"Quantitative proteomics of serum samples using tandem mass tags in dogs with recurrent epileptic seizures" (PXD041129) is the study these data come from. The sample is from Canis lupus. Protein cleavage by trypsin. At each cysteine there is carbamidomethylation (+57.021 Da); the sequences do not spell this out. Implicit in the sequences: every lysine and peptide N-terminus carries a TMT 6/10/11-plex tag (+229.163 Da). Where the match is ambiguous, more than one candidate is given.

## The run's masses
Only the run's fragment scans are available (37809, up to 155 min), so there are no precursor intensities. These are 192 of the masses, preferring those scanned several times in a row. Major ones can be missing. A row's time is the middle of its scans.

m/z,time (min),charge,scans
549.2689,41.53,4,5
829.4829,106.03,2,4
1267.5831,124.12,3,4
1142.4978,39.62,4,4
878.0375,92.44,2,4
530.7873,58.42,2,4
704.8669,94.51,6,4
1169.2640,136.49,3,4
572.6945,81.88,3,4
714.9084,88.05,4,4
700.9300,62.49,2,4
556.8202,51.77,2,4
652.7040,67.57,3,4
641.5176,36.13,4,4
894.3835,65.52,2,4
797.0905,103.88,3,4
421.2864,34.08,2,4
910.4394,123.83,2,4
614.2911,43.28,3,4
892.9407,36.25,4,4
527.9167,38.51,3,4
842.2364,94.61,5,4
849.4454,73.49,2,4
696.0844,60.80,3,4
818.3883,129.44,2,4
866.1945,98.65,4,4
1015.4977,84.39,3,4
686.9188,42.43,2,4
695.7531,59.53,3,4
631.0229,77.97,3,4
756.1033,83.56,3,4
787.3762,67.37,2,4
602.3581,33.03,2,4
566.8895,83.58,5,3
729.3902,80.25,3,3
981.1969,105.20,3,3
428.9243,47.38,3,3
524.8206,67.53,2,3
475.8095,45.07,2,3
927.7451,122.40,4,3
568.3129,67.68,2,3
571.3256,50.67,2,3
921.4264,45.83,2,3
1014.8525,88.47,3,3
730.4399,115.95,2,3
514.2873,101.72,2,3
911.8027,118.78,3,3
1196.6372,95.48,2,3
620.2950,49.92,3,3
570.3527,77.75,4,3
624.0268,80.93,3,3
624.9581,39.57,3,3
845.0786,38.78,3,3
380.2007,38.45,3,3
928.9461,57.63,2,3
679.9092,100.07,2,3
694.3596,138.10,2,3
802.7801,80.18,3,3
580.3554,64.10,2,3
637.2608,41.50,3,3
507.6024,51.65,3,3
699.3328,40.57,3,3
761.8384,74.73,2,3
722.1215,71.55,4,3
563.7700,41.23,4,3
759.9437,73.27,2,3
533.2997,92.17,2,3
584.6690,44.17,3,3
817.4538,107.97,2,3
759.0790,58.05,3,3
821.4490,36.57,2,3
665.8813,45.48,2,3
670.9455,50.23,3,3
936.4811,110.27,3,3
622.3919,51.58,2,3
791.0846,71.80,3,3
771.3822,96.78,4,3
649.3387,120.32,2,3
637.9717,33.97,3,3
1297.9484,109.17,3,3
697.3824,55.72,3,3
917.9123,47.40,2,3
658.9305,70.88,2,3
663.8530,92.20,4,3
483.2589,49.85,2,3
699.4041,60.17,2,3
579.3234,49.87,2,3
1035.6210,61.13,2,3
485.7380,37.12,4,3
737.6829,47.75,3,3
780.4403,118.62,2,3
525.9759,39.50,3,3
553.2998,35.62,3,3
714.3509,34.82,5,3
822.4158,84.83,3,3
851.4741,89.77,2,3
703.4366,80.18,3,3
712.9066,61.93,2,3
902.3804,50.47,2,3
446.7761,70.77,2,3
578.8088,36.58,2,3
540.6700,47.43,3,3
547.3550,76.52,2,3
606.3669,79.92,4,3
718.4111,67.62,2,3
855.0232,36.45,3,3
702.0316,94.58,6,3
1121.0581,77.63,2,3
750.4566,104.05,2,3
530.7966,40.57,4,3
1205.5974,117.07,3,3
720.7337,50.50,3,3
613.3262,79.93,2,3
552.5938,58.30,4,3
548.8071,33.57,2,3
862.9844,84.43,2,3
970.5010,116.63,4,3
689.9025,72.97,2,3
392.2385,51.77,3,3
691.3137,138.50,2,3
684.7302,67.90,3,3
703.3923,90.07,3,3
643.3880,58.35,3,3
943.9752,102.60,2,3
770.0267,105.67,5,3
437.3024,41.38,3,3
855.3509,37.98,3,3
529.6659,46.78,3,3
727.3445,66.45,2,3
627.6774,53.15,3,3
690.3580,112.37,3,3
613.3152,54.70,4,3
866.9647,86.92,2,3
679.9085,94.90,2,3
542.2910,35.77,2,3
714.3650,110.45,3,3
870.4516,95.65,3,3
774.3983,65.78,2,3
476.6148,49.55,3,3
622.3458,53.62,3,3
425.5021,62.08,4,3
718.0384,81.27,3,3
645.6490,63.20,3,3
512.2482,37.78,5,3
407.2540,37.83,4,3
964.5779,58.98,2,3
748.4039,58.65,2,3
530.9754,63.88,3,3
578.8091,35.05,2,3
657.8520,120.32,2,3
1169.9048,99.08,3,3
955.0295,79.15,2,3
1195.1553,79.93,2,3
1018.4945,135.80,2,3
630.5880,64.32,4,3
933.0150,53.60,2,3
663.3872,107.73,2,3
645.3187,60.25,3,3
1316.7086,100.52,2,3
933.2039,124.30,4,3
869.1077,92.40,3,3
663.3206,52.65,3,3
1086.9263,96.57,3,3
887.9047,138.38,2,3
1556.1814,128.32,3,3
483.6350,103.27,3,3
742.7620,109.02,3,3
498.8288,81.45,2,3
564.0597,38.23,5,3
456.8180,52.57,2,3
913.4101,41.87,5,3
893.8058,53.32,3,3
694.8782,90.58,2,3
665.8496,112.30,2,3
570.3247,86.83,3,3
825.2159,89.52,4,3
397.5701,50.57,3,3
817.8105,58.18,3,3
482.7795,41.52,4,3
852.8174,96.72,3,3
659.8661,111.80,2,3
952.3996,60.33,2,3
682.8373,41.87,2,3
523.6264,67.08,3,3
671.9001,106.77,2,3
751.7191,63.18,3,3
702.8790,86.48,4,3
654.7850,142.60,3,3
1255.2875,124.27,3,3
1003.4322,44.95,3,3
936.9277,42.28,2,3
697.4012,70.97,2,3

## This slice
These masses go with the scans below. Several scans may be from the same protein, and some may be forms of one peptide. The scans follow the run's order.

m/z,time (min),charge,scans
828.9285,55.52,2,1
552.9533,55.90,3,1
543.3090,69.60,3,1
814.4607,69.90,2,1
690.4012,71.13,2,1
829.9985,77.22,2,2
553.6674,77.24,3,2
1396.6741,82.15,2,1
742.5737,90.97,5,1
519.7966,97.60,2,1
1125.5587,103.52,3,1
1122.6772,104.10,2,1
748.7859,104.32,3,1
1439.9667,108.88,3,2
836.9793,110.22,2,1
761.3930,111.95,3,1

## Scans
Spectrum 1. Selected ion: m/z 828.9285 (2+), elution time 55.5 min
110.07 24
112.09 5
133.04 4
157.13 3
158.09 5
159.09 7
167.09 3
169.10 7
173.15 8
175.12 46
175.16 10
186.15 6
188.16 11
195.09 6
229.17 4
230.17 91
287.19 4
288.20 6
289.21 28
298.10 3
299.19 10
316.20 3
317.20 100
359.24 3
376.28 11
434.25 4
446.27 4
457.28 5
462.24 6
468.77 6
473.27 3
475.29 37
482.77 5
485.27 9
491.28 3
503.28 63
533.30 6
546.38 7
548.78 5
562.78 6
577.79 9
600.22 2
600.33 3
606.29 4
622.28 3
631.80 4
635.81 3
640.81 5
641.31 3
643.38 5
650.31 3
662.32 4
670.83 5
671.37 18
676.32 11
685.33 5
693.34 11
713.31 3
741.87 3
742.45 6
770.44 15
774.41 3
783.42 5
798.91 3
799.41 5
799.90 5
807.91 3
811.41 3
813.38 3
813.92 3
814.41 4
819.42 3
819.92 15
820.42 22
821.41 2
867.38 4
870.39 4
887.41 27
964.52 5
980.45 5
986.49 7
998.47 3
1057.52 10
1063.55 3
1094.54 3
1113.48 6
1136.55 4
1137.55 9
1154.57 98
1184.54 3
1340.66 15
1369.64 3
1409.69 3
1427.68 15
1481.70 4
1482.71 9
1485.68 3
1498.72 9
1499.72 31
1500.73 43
Interpretation: SWPAVGHCSSALR [99%]
Protein: Hemopexin (HPX, A0A8C0T7L3)
Peak identities:
  110.07 imm(H)
  112.09 imm(R-NH3)
  133.04 imm(C(cam))
  158.09 y1-NH3
  159.09 imm(W)
  167.09 int. GH-CO
  169.10 int. PA
  175.12 y1
  195.09 int. GH
  230.17 cleaved tag
  288.20 y2
  289.21 a1
  298.10 int. HC
  317.20 b1
  359.24 y3
  446.27 y4
  462.24 int. PAVGH
  475.29 a2
  482.77 b7²⁺
  485.27 b2-H2O
  503.28 b2
  533.30 y5
  562.78 b8²⁺
  577.79 y11²⁺
  600.33 b3
  606.29 b9²⁺
  622.28 int. PAVGHC
  640.81 b10-H2O²⁺
  643.38 a4
  662.32 y12-NH3²⁺
  670.83 y12²⁺
  671.37 b4
  685.33 b11²⁺
  693.34 y6
  741.87 b12²⁺
  770.44 b5
  813.38 y7-NH3
  819.92 prec-H2O²⁺
  820.42 prec-NH3²⁺
  870.39 y8-NH3
  887.41 y8
  964.52 b7
  986.49 y9
  1057.52 y10
  1136.55 y11-H2O
  1137.55 y11-NH3
  1154.57 y11
  1340.66 y12
  1369.64 b11

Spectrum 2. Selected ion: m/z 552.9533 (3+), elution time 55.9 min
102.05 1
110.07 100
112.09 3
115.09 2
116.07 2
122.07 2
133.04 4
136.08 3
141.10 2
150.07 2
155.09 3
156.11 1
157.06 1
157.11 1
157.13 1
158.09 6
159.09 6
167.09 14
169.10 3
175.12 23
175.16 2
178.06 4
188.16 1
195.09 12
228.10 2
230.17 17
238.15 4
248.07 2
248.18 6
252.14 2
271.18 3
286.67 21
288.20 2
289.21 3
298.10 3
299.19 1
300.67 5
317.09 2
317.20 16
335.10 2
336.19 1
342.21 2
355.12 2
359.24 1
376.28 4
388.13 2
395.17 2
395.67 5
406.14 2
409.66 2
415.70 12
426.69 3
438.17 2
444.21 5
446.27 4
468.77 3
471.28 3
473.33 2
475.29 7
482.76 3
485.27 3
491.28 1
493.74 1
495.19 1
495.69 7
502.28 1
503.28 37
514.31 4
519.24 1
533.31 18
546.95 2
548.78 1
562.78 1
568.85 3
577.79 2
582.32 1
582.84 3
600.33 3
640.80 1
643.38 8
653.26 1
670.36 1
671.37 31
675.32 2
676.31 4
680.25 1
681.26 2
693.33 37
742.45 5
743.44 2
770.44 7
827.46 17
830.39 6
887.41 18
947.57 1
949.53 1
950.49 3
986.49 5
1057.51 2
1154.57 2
Same neutral mass as scan 1, in a different charge state and at about the same time. Recurring here: scan 1's y4, y5, y6, y8, y9, y10, y11 and y11²⁺.
Interpretation: SWPAVGHCSSALR [99%]
Protein: Hemopexin (HPX, A0A8C0T7L3)
Peak identities:
  110.07 imm(H)
  112.09 imm(R-NH3)
  133.04 imm(C(cam))
  141.10 int. PA-CO
  157.11 y1-H2O
  158.09 y1-NH3
  159.09 imm(W)
  167.09 int. GH-CO
  169.10 int. PA
  175.12 y1
  195.09 int. GH
  230.17 cleaved tag
  248.07 int. CS
  271.18 y2-NH3
  288.20 y2
  289.21 a1
  298.10 int. HC
  317.09 int. CSS-H2O
  317.20 b1
  335.10 int. CSS
  342.21 y3-NH3
  355.12 int. GHC
  359.24 y3
  406.14 int. CSSA
  415.70 y7²⁺
  444.21 y8²⁺
  446.27 y4
  475.29 a2
  482.76 b7²⁺
  485.27 b2-H2O
  493.74 y9²⁺
  503.28 b2
  533.31 y5
  546.95 prec-H2O³⁺
  562.78 b8²⁺
  577.79 y11²⁺
  582.32 b3-H2O
  600.33 b3
  640.80 b10-H2O²⁺
  643.38 a4
  671.37 b4
  675.32 y6-H2O
  676.31 y6-NH3
  693.33 y6
  742.45 a5
  770.44 b5
  827.46 b6
  830.39 y7
  887.41 y8
  986.49 y9
  1057.51 y10
  1154.57 y11

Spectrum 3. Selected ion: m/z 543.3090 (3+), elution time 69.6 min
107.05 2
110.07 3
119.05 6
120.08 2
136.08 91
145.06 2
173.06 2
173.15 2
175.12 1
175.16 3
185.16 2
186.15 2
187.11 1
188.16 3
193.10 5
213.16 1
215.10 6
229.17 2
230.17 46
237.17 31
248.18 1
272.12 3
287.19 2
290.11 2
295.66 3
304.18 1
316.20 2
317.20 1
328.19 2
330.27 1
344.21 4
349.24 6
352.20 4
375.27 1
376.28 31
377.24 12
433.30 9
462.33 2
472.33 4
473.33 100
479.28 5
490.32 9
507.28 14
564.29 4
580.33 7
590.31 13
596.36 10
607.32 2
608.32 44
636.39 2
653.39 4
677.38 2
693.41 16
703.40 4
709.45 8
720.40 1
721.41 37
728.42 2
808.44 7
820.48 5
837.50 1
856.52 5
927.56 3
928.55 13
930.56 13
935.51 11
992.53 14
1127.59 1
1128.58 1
Interpretation: GGYTLVDGYPK [99%]
Protein: Hemopexin (HPX, A0A8C0T7L3)
Peak identities:
  136.08 imm(Y)
  145.06 int. DG-CO
  173.06 int. DG
  185.16 int. LV-CO
  187.11 int. VD-CO
  213.16 int. LV
  215.10 int. VD
  230.17 cleaved tag
  237.17 y2²⁺
  272.12 int. VDG
  287.19 b1
  328.19 int. LVD
  344.21 b2
  376.28 y1
  473.33 y2
  479.28 a3
  507.28 b3
  580.33 a4
  590.31 b4-H2O
  608.32 b4
  636.39 y3
  693.41 y4
  703.40 b5-H2O
  721.41 b5
  808.44 y5
  820.48 b6
  935.51 b7
  992.53 b8

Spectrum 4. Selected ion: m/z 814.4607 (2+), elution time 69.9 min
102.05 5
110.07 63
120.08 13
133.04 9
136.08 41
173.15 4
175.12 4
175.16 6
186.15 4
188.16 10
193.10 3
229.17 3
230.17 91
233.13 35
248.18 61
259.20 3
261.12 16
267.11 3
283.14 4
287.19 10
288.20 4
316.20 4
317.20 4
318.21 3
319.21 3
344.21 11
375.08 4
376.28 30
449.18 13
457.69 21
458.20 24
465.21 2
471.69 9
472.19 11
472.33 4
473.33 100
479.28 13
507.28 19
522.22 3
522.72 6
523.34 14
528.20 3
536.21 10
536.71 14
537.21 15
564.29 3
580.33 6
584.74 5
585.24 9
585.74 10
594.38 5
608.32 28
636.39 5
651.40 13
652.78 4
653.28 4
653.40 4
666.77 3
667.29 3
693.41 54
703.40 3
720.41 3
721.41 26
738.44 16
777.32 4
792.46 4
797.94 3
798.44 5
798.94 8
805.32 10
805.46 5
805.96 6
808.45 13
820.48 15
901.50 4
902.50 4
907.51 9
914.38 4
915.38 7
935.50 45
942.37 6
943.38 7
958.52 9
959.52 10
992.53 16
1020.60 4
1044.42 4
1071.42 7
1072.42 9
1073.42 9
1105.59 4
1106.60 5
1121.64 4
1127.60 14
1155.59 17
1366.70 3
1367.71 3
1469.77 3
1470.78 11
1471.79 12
The same neutral mass as scan 3, in a different charge state and at about the same time. Shared peaks include scan 3's b6, b7, b8, y1, y2, y3, y4 and y5.
Interpretation: GGYTLVDGYPK [99%]
Protein: Hemopexin (HPX, A0A8C0T7L3)
Peak identities:
  136.08 imm(Y)
  230.17 cleaved tag
  259.20 a1
  287.19 b1
  344.21 b2
  376.28 y1
  473.33 y2
  479.28 a3
  507.28 b3
  580.33 a4
  608.32 b4
  636.39 y3
  693.41 y4
  703.40 b5-H2O
  721.41 b5
  805.46 prec-H2O²⁺
  805.96 prec-H2O²⁺+i
  808.45 y5
  820.48 b6
  907.51 y6
  935.50 b7
  992.53 b8
  1020.60 y7
  1121.64 y8
  1127.60 a9
  1155.59 b9

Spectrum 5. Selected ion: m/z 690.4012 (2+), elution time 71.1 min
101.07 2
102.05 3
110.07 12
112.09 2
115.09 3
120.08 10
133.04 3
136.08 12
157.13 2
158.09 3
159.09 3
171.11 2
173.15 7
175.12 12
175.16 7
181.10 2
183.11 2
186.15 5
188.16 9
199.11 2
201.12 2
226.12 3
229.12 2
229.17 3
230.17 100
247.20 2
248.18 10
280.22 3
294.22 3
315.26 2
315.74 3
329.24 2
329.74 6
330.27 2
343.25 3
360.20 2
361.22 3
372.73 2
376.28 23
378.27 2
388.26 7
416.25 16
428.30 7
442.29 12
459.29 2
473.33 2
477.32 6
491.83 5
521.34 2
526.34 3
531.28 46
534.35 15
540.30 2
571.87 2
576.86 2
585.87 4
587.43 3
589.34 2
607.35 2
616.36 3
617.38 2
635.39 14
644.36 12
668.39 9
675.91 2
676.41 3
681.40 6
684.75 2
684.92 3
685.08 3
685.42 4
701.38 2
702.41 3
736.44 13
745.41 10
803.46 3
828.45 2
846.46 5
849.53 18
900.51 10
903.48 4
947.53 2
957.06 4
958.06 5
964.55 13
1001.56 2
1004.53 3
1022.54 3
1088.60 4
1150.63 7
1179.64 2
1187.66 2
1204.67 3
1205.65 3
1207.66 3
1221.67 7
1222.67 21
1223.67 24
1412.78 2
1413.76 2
Interpretation: WDLTTGTK [99%]
Protein: Hemopexin (HPX, A0A8C0T7L3)
Peak identities:
  159.09 imm(W)
  230.17 cleaved tag
  376.28 y1
  388.26 a1
  416.25 b1
  477.32 y2
  531.28 b2
  534.35 y3
  616.36 a3
  617.38 y4-H2O
  635.39 y4
  644.36 b3
  681.40 prec-H2O²⁺
  736.44 y5
  745.41 b4
  828.45 b5-H2O
  846.46 b5
  849.53 y6
  903.48 b6
  947.53 y7-NH3
  964.55 y7
  1004.53 b7

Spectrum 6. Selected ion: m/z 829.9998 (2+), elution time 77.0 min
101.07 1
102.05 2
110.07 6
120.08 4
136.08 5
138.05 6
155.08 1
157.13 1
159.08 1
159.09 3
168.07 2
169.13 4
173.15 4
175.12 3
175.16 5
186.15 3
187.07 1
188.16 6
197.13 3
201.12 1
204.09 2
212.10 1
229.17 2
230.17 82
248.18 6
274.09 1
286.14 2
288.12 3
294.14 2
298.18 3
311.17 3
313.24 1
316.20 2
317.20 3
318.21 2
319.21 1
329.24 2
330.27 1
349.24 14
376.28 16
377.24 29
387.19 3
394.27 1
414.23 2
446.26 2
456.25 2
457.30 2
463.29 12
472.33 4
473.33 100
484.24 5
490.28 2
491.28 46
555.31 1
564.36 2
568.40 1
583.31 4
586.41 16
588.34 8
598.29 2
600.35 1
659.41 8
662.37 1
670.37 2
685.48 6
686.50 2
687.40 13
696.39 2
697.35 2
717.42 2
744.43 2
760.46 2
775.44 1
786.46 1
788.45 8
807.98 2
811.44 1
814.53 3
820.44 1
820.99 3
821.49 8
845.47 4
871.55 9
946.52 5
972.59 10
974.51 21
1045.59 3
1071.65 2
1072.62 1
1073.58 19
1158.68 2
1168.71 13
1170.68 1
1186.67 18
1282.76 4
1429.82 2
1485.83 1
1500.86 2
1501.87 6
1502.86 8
Interpretation: FNPVTGEVLPK [99%]
Protein: Hemopexin (HPX, A0A8C0T7L3)
Peak identities:
  102.05 imm(E)
  120.08 imm(F)
  159.08 int. TG
  169.13 int. PV-CO
  187.07 int. GE
  197.13 int. PV
  201.12 int. VT
  212.10 int. NP
  230.17 cleaved tag
  286.14 int. GEV
  288.12 int. TGE
  298.18 int. PVT
  311.17 int. NPV
  349.24 a1
  376.28 y1
  377.24 b1
  387.19 int. VTGE
  463.29 a2
  473.33 y2
  484.24 int. PVTGE
  491.28 b2
  568.40 y3-H2O
  583.31 int. PVTGEV
  586.41 y3
  588.34 b3
  659.41 a4
  670.37 b4-NH3
  685.48 y4
  687.40 b4
  760.46 a5
  788.45 b5
  814.53 y5
  820.99 prec-H2O²⁺
  821.49 prec-NH3²⁺
  845.47 b6
  871.55 y6
  946.52 a7
  972.59 y7
  974.51 b7
  1045.59 a8
  1071.65 y8
  1073.58 b8
  1158.68 a9
  1168.71 y9
  1186.67 b9
  1282.76 y10

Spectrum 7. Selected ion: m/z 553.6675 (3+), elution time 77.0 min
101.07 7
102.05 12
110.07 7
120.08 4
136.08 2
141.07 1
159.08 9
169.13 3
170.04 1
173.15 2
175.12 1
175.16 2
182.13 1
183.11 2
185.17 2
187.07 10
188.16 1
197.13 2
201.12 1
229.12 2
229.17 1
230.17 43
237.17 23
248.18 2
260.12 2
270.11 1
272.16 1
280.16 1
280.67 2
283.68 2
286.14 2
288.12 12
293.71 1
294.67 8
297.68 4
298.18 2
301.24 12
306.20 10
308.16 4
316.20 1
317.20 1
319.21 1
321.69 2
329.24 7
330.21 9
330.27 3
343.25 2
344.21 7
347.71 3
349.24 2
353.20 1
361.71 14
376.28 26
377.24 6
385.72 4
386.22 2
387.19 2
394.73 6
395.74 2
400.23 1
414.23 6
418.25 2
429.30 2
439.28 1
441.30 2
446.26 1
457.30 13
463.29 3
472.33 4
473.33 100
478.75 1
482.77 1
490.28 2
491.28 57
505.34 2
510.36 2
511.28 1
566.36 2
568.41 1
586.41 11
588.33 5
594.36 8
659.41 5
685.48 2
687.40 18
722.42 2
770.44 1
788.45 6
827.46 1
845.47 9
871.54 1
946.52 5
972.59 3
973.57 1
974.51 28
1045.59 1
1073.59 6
The same neutral mass as scan 6, at another charge and at about the same time. The peaks in common include scan 6's b7, b8, y1, y2, y3, y4, y6 and y7.
Interpretation: FNPVTGEVLPK [99%]
Protein: Hemopexin (HPX, A0A8C0T7L3)
Peak identities:
  102.05 imm(E)
  120.08 imm(F)
  141.07 int. TG-H2O
  159.08 int. TG
  169.13 int. PV-CO
  183.11 int. VT-H2O
  187.07 int. GE
  197.13 int. PV
  201.12 int. VT
  229.12 int. EV
  230.17 cleaved tag
  237.17 y2²⁺
  270.11 int. TGE-H2O
  280.16 int. PVT-H2O
  286.14 int. GEV
  288.12 int. TGE
  293.71 y3²⁺
  298.18 int. PVT
  349.24 a1
  376.28 y1
  377.24 b1
  387.19 int. VTGE
  463.29 a2
  473.33 y2
  491.28 b2
  586.41 y3
  588.33 b3
  659.41 a4
  685.48 y4
  687.40 b4
  770.44 b5-H2O
  788.45 b5
  827.46 b6-H2O
  845.47 b6
  871.54 y6
  946.52 a7
  972.59 y7
  974.51 b7
  1045.59 a8
  1073.59 b8

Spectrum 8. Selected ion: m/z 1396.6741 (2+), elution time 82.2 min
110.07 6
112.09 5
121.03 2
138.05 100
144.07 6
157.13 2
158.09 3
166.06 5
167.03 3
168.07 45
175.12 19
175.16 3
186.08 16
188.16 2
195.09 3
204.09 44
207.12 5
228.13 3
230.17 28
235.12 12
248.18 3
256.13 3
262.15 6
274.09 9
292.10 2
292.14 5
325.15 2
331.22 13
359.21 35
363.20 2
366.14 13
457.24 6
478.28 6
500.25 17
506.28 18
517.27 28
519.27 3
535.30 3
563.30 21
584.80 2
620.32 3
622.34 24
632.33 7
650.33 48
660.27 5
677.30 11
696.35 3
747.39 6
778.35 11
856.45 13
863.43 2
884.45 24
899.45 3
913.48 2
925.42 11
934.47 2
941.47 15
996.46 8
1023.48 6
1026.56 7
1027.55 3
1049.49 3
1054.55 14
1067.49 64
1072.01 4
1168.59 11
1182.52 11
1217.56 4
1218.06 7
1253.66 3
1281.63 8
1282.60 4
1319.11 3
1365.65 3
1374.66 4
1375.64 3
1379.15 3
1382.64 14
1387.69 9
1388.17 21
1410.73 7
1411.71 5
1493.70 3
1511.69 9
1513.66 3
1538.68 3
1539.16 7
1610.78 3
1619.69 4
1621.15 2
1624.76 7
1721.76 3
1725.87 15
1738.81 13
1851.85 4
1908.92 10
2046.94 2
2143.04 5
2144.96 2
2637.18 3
Interpretation: EFGSPHGINLETVDAAFTCPGTSR [99%]
Protein: Hemopexin (HPX, A0A8C0T7L3)
Peak identities:
  110.07 imm(H)
  112.09 imm(R-NH3)
  158.09 y1-NH3
  175.12 y1
  195.09 int. HG
  207.12 int. PH-CO
  228.13 int. IN
  230.17 cleaved tag
  235.12 int. PH
  256.13 int. PGT
  262.15 y2
  292.14 int. PHG
  331.22 a1
  359.21 b1
  363.20 y3
  478.28 a2
  500.25 y5-NH3
  506.28 b2
  517.27 y5
  519.27 int. PHGIN
  535.30 a3
  563.30 b3
  622.34 a4
  632.33 b4-H2O
  650.33 b4
  660.27 y6-NH3
  677.30 y6
  747.39 b5
  778.35 y7
  856.45 a6
  863.43 b14²⁺
  884.45 b6
  913.48 a7
  925.42 y8
  934.47 b16²⁺
  941.47 b7
  996.46 y9
  1023.48 y19²⁺
  1026.56 a8
  1049.49 y10-H2O
  1054.55 b8
  1067.49 y10
  1072.01 y20²⁺
  1168.59 b9
  1182.52 y11
  1217.56 y23²⁺
  1218.06 y23²⁺+i
  1382.64 y13
  1387.69 prec-H2O²⁺
  1388.17 prec-NH3²⁺
  1410.73 b11
  1511.69 y14
  1624.76 y15
  1721.76 y16-NH3
  1725.87 b14
  1738.81 y16
  1908.92 y18
  2143.04 y20

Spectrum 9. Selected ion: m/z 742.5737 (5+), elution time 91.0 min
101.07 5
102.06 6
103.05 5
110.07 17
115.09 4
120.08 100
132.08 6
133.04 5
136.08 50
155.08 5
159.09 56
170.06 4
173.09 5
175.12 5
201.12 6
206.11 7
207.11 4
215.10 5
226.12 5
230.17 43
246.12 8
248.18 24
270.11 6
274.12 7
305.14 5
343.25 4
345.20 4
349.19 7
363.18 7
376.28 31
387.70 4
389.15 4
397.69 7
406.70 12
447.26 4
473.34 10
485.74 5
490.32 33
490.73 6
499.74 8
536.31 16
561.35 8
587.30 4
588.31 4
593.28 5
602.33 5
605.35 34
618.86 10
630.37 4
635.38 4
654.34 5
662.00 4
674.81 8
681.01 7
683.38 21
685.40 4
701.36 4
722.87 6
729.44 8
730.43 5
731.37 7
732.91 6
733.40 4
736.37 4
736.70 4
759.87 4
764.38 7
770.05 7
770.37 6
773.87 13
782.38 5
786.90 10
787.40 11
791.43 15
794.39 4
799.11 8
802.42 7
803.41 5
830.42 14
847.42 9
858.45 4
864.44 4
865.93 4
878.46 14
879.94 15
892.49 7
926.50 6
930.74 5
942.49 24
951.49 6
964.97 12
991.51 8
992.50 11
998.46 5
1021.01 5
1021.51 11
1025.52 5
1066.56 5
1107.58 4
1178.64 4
Interpretation: DGWHSWPIVHQWPQGPSTVDAAFSWDNK selected as M+2 [99%]
Protein: Hemopexin (HPX, A0A8C0T7L3)
Peak identities:
  101.07 imm(Q)
  110.07 imm(H)
  120.08 imm(F)
  155.08 int. GP
  159.09 imm(W)
  201.12 int. TV
  215.10 int. VD
  226.12 int. PQ
  230.17 cleaved tag
  246.12 int. SW-CO
  274.12 int. SW
  345.20 b1
  363.18 b4²⁺
  376.28 y1
  387.70 y4-NH3²⁺
  389.15 int. SWD
  397.69 b5-H2O²⁺
  406.70 b5²⁺
  490.32 y2
  490.73 b6-H2O²⁺
  499.74 b6²⁺
  605.35 y3
  654.34 b9²⁺
  662.00 b14³⁺
  681.01 b15³⁺
  722.87 b10²⁺
  786.90 b11²⁺
  787.40 b11²⁺+i
  791.43 y4
  847.42 b20³⁺
  878.46 y5
  879.94 b12²⁺
  992.50 b14²⁺
  1021.01 b15²⁺
  1021.51 b15²⁺+i
  1025.52 y6

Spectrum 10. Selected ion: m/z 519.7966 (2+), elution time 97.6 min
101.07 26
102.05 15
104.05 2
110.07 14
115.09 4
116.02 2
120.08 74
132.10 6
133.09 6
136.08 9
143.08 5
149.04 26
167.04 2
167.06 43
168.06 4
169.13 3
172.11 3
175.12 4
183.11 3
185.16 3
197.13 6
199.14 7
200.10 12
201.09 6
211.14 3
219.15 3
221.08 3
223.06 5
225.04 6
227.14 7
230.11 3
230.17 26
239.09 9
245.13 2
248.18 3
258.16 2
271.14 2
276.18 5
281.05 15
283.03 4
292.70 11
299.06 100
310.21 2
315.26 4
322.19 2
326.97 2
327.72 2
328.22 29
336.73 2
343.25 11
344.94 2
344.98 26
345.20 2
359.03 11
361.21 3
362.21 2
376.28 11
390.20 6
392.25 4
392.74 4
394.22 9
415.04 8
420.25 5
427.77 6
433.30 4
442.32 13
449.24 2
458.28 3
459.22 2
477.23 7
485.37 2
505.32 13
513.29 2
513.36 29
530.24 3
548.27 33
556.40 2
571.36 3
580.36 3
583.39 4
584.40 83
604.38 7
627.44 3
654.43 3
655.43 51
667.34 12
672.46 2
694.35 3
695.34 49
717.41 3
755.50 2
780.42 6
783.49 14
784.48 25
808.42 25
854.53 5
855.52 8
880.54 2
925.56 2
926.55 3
Interpretation: CSAFLVL [50%] / none of these [50%]
Protein: Hemopexin (HPX, A0A8C0T7L3), if the peptide is right
Peak identities:
  120.08 imm(F)
  132.10 y1
  230.17 cleaved tag
  362.21 a1
  390.20 b1
  449.24 a2
  459.22 b2-H2O
  477.23 b2
  548.27 b3
  667.34 a4
  695.34 b4
  808.42 b5

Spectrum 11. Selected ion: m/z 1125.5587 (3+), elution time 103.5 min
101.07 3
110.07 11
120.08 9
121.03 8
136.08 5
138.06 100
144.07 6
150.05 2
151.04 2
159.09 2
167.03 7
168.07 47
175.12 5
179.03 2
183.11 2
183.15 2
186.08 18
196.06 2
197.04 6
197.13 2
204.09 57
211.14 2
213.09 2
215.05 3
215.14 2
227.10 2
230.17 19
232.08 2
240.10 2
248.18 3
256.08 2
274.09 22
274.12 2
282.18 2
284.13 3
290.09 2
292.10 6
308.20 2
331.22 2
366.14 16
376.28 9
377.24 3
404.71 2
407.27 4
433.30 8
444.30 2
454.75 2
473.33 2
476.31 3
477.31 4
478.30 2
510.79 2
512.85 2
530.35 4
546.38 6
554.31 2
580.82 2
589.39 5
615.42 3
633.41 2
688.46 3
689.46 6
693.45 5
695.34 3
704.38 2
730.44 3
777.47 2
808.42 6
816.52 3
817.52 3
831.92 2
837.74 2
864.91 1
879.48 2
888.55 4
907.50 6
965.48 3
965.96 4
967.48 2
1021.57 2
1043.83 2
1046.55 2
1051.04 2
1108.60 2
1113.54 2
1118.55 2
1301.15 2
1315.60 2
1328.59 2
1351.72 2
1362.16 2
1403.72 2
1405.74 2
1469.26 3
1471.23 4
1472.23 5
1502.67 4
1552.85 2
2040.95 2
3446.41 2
Interpretation: CSAFLVLSALLTDNHGATYAFSGSHYWR selected as M+1 [60%] / none of these [40%]
Protein: Hemopexin (HPX, A0A8C0T7L3), if the peptide is right
Peak identities:
  110.07 imm(H)
  120.08 imm(F)
  136.08 imm(Y)
  159.09 imm(W)
  175.12 y1
  230.17 cleaved tag
  695.34 b4
  808.42 b5
  907.50 b6
  1051.04 b18²⁺
  1502.67 y13

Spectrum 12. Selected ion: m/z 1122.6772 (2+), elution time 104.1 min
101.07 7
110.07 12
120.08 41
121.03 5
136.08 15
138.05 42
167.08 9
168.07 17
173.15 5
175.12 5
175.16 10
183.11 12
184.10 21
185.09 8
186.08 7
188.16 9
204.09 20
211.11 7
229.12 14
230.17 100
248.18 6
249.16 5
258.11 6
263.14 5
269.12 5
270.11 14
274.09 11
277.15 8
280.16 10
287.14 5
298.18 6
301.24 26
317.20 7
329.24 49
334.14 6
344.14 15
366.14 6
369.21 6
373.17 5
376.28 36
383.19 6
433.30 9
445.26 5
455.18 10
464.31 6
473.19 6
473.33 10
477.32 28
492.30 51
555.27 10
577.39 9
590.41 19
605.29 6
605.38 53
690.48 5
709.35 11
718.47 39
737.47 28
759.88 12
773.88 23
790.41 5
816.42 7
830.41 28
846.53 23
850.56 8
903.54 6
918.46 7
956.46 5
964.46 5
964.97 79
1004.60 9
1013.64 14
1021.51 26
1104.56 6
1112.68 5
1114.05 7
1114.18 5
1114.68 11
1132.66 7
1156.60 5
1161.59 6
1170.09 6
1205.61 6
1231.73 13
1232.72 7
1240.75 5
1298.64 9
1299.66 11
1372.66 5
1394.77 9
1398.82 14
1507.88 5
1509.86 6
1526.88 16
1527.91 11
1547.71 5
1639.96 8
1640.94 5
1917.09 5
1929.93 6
Interpretation: VYLIQGTQVYIFLTK [99%]
Protein: Hemopexin (HPX, A0A8C0T7L3)
Peak identities:
  101.07 imm(Q)
  120.08 imm(F)
  136.08 imm(Y)
  230.17 cleaved tag
  249.16 int. YL-CO
  263.14 int. VY
  269.12 int. QGT-H2O
  277.15 int. YL
  287.14 int. QGT
  301.24 a1
  329.24 b1
  376.28 y1
  464.31 a2
  477.32 y2
  492.30 b2
  577.39 a3
  590.41 y3
  605.38 b3
  690.48 a4
  718.47 b4
  737.47 y4
  846.53 b5
  850.56 y5
  903.54 b6
  1004.60 b7
  1112.68 y7
  1132.66 b8
  1231.73 b9
  1240.75 y8
  1394.77 b10
  1398.82 y10
  1507.88 b11
  1509.86 y11-NH3
  1526.88 y11
  1639.96 y12

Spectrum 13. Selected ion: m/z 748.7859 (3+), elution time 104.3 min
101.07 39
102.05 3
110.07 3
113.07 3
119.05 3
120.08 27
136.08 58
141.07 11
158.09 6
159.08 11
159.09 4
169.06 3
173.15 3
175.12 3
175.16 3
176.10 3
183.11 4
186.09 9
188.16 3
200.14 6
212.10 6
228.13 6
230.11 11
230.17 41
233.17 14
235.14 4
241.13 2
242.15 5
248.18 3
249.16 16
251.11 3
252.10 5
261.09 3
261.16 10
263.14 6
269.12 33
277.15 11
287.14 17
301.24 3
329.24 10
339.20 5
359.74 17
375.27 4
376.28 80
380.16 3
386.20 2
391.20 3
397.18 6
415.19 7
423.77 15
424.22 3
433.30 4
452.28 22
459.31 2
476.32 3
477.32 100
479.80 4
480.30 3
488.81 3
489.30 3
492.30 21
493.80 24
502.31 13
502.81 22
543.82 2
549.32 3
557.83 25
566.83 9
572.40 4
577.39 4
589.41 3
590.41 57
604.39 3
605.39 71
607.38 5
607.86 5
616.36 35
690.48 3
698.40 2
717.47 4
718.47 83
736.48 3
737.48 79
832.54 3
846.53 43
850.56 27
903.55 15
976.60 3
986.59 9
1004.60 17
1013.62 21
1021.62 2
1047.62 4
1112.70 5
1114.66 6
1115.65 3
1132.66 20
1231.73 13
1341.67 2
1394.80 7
Same neutral mass as scan 12, in a different charge state and at about the same time. Shared peaks include that scan's b9, b10, y1, y2, y3, y4, y5 and y7.
Interpretation: VYLIQGTQVYIFLTK [99%]
Protein: Hemopexin (HPX, A0A8C0T7L3)
Peak identities:
  101.07 imm(Q)
  120.08 imm(F)
  136.08 imm(Y)
  141.07 int. GT-H2O
  158.09 int. QG-CO
  159.08 int. GT
  186.09 int. QG
  200.14 int. QV-CO
  212.10 int. TQ-H2O
  228.13 int. QV
  230.11 int. TQ
  230.17 cleaved tag
  233.17 int. IF-CO
  235.14 int. VY-CO
  242.15 int. IQ
  249.16 int. YL-CO
  261.16 int. IF
  263.14 int. VY
  269.12 int. QGT-H2O
  277.15 int. YL
  287.14 int. QGT
  301.24 a1
  329.24 b1
  376.28 y1
  386.20 int. GTQV
  391.20 int. QVY
  415.19 int. QGTQ
  424.22 int. YIF
  459.31 y2-H2O
  477.32 y2
  492.30 b2
  572.40 y3-H2O
  577.39 a3
  590.41 y3
  605.39 b3
  690.48 a4
  718.47 b4
  737.48 y4
  846.53 b5
  850.56 y5
  903.55 b6
  976.60 a7
  986.59 b7-H2O
  1004.60 b7
  1013.62 y6
  1112.70 y7
  1132.66 b8
  1231.73 b9
  1394.80 b10

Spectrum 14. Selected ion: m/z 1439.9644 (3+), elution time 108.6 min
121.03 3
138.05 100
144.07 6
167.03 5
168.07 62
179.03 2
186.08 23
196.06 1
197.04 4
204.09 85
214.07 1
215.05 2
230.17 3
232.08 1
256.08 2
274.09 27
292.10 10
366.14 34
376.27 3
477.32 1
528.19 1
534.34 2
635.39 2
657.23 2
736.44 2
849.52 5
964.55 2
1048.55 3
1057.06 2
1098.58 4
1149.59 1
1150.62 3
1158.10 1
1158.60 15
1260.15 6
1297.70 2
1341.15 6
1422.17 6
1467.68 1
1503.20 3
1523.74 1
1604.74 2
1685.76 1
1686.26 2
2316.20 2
Interpretation: GN[Glycan:HexNAc4Hex5NeuAc2]QTWFWDLTTGTK [90%]
Protein: Hemopexin (HPX, A0A8C0T7L3)
Peak identities:
  138.05 HexNAc fragment oxonium
  144.07 HexNAc fragment oxonium
  168.07 HexNAc-2H2O oxonium
  186.08 HexNAc-H2O oxonium
  204.09 HexNAc oxonium
  230.17 cleaved tag
  274.09 NeuAc-H2O oxonium
  292.10 NeuAc oxonium
  366.14 HexHexNAc oxonium
  376.27 y1
  477.32 y2
  528.19 Hex2HexNAc oxonium
  534.34 y3
  635.39 y4
  657.23 HexHexNAcNeuAc oxonium
  736.44 y5
  849.52 y6
  964.55 y7
  1057.06 Y0²⁺
  1158.60 Y1²⁺
  1260.15 Y2²⁺
  1297.70 y9
  1341.15 Y3²⁺
  2316.20 Y1

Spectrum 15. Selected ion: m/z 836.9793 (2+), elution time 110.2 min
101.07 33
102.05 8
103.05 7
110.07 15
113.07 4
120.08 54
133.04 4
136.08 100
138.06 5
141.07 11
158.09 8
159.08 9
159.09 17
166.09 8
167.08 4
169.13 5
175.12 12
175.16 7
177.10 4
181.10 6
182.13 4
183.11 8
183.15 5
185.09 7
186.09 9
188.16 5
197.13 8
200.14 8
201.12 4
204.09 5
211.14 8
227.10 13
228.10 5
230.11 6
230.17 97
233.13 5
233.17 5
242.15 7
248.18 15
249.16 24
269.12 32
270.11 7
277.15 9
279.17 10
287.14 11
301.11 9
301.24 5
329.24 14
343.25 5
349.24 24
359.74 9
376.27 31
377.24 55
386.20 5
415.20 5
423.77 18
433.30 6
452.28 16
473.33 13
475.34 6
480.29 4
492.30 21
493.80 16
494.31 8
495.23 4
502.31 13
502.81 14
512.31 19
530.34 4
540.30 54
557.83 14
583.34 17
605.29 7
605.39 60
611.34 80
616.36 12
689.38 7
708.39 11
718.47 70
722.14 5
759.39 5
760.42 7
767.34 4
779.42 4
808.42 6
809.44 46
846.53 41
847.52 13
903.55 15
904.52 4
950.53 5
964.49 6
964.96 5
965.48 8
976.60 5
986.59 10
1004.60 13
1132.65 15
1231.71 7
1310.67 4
Relative to scan 13, this peptide measures about 571.39 Da lighter. Recurring here: scan 13's b2, b3, b4, b5, b6, b7, b8 and b9. Moved by the same mass: that scan's y4 to 166.09 (y1 here), y5 to 279.17 (y2 here).
Interpretation: VYLIQGTQVYIF [99%]
Protein: Hemopexin (HPX, A0A8C0T7L3)
Peak identities:
  101.07 imm(Q)
  120.08 imm(F)
  136.08 imm(Y)
  166.09 y1
  230.17 cleaved tag
  269.12 int. QGT-H2O
  279.17 y2
  287.14 int. QGT
  301.24 a1
  329.24 b1
  386.20 int. GTQV
  415.20 int. QGTQ
  492.30 b2
  605.39 b3
  718.47 b4
  846.53 b5
  903.55 b6
  976.60 a7
  986.59 b7-H2O
  1004.60 b7
  1132.65 b8
  1231.71 b9

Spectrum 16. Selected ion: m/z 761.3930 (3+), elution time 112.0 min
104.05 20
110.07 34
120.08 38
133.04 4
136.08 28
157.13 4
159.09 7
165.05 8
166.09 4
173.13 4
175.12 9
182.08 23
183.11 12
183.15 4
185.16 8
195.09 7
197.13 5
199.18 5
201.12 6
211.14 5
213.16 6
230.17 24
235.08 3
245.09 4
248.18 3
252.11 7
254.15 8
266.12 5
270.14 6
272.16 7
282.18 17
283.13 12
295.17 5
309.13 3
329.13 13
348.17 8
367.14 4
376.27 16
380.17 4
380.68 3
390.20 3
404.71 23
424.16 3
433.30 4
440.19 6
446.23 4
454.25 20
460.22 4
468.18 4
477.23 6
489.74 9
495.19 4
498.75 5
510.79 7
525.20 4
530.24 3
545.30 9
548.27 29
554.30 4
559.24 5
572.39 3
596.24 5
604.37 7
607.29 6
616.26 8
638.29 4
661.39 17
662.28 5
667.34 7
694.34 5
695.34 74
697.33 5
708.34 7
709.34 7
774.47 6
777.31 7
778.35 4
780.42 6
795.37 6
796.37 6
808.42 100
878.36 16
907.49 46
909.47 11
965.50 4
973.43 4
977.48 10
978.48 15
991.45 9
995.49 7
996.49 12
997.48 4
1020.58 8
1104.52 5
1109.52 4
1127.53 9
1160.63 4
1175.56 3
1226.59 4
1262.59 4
Interpretation: CSAFLVLSALLTDNHGATY [99%]
Protein: Hemopexin (HPX, A0A8C0T7L3)
Peak identities:
  110.07 imm(H)
  120.08 imm(F)
  133.04 imm(C(cam))
  136.08 imm(Y)
  173.13 int. LS-CO
  182.08 y1
  183.11 int. LS-H2O
  185.16 int. LV-CO
  195.09 int. HG
  201.12 int. LS
  213.16 int. LV
  230.17 cleaved tag
  252.11 int. NH
  254.15 int. LSA-H2O
  266.12 int. HGA
  272.16 int. LSA
  283.13 y2
  309.13 int. NHG
  367.14 int. DNH
  390.20 b1
  424.16 int. DNHG
  468.18 int. TDNH
  477.23 b2
  530.24 y5-H2O
  548.27 b3
  662.28 y6
  667.34 a4
  695.34 b4
  777.31 y7
  780.42 a5
  808.42 b5
  878.36 y8
  907.49 b6
  973.43 y9-H2O
  991.45 y9
  1020.58 b7
  1104.52 y10
  1160.63 b9-H2O
  1175.56 y11
  1262.59 y12

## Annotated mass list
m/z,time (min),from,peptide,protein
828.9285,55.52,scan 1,SWPAVGHCSSALR,HPX
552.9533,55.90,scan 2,SWPAVGHCSSALR,HPX
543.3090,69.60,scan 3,GGYTLVDGYPK,HPX
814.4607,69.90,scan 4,GGYTLVDGYPK,HPX
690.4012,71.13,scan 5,WDLTTGTK,HPX
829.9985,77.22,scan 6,FNPVTGEVLPK,HPX
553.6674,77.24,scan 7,FNPVTGEVLPK,HPX
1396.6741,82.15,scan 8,EFGSPHGINLETVDAAFTCPGTSR,HPX
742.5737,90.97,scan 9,DGWHSWPIVHQWPQGPSTVDAAFSWDNK selected as M+2,HPX
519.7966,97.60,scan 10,CSAFLVL (only a guess),"HPX, if the peptide is right"
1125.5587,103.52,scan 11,CSAFLVLSALLTDNHGATYAFSGSHYWR selected as M+1 (uncertain),"HPX, if the peptide is right"
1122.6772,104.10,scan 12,VYLIQGTQVYIFLTK,HPX
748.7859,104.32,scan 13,VYLIQGTQVYIFLTK,HPX
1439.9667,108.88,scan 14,GN[Glycan:HexNAc4Hex5NeuAc2]QTWFWDLTTGTK,HPX
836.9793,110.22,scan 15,VYLIQGTQVYIF,HPX
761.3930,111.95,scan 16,CSAFLVLSALLTDNHGATY,HPX

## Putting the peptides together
- Scans 1, 2, 3, 4, 5, 6, 7, 8, 9, 12, 13, 14, 15 and 16: 10 peptides of Hemopexin (HPX, A0A8C0T7L3). These scans cover residues 160-173, 177-189, 205-215, 253-271, 286-339 and 344-367 of its 458 residues. Scans 10 and 11 may belong here too.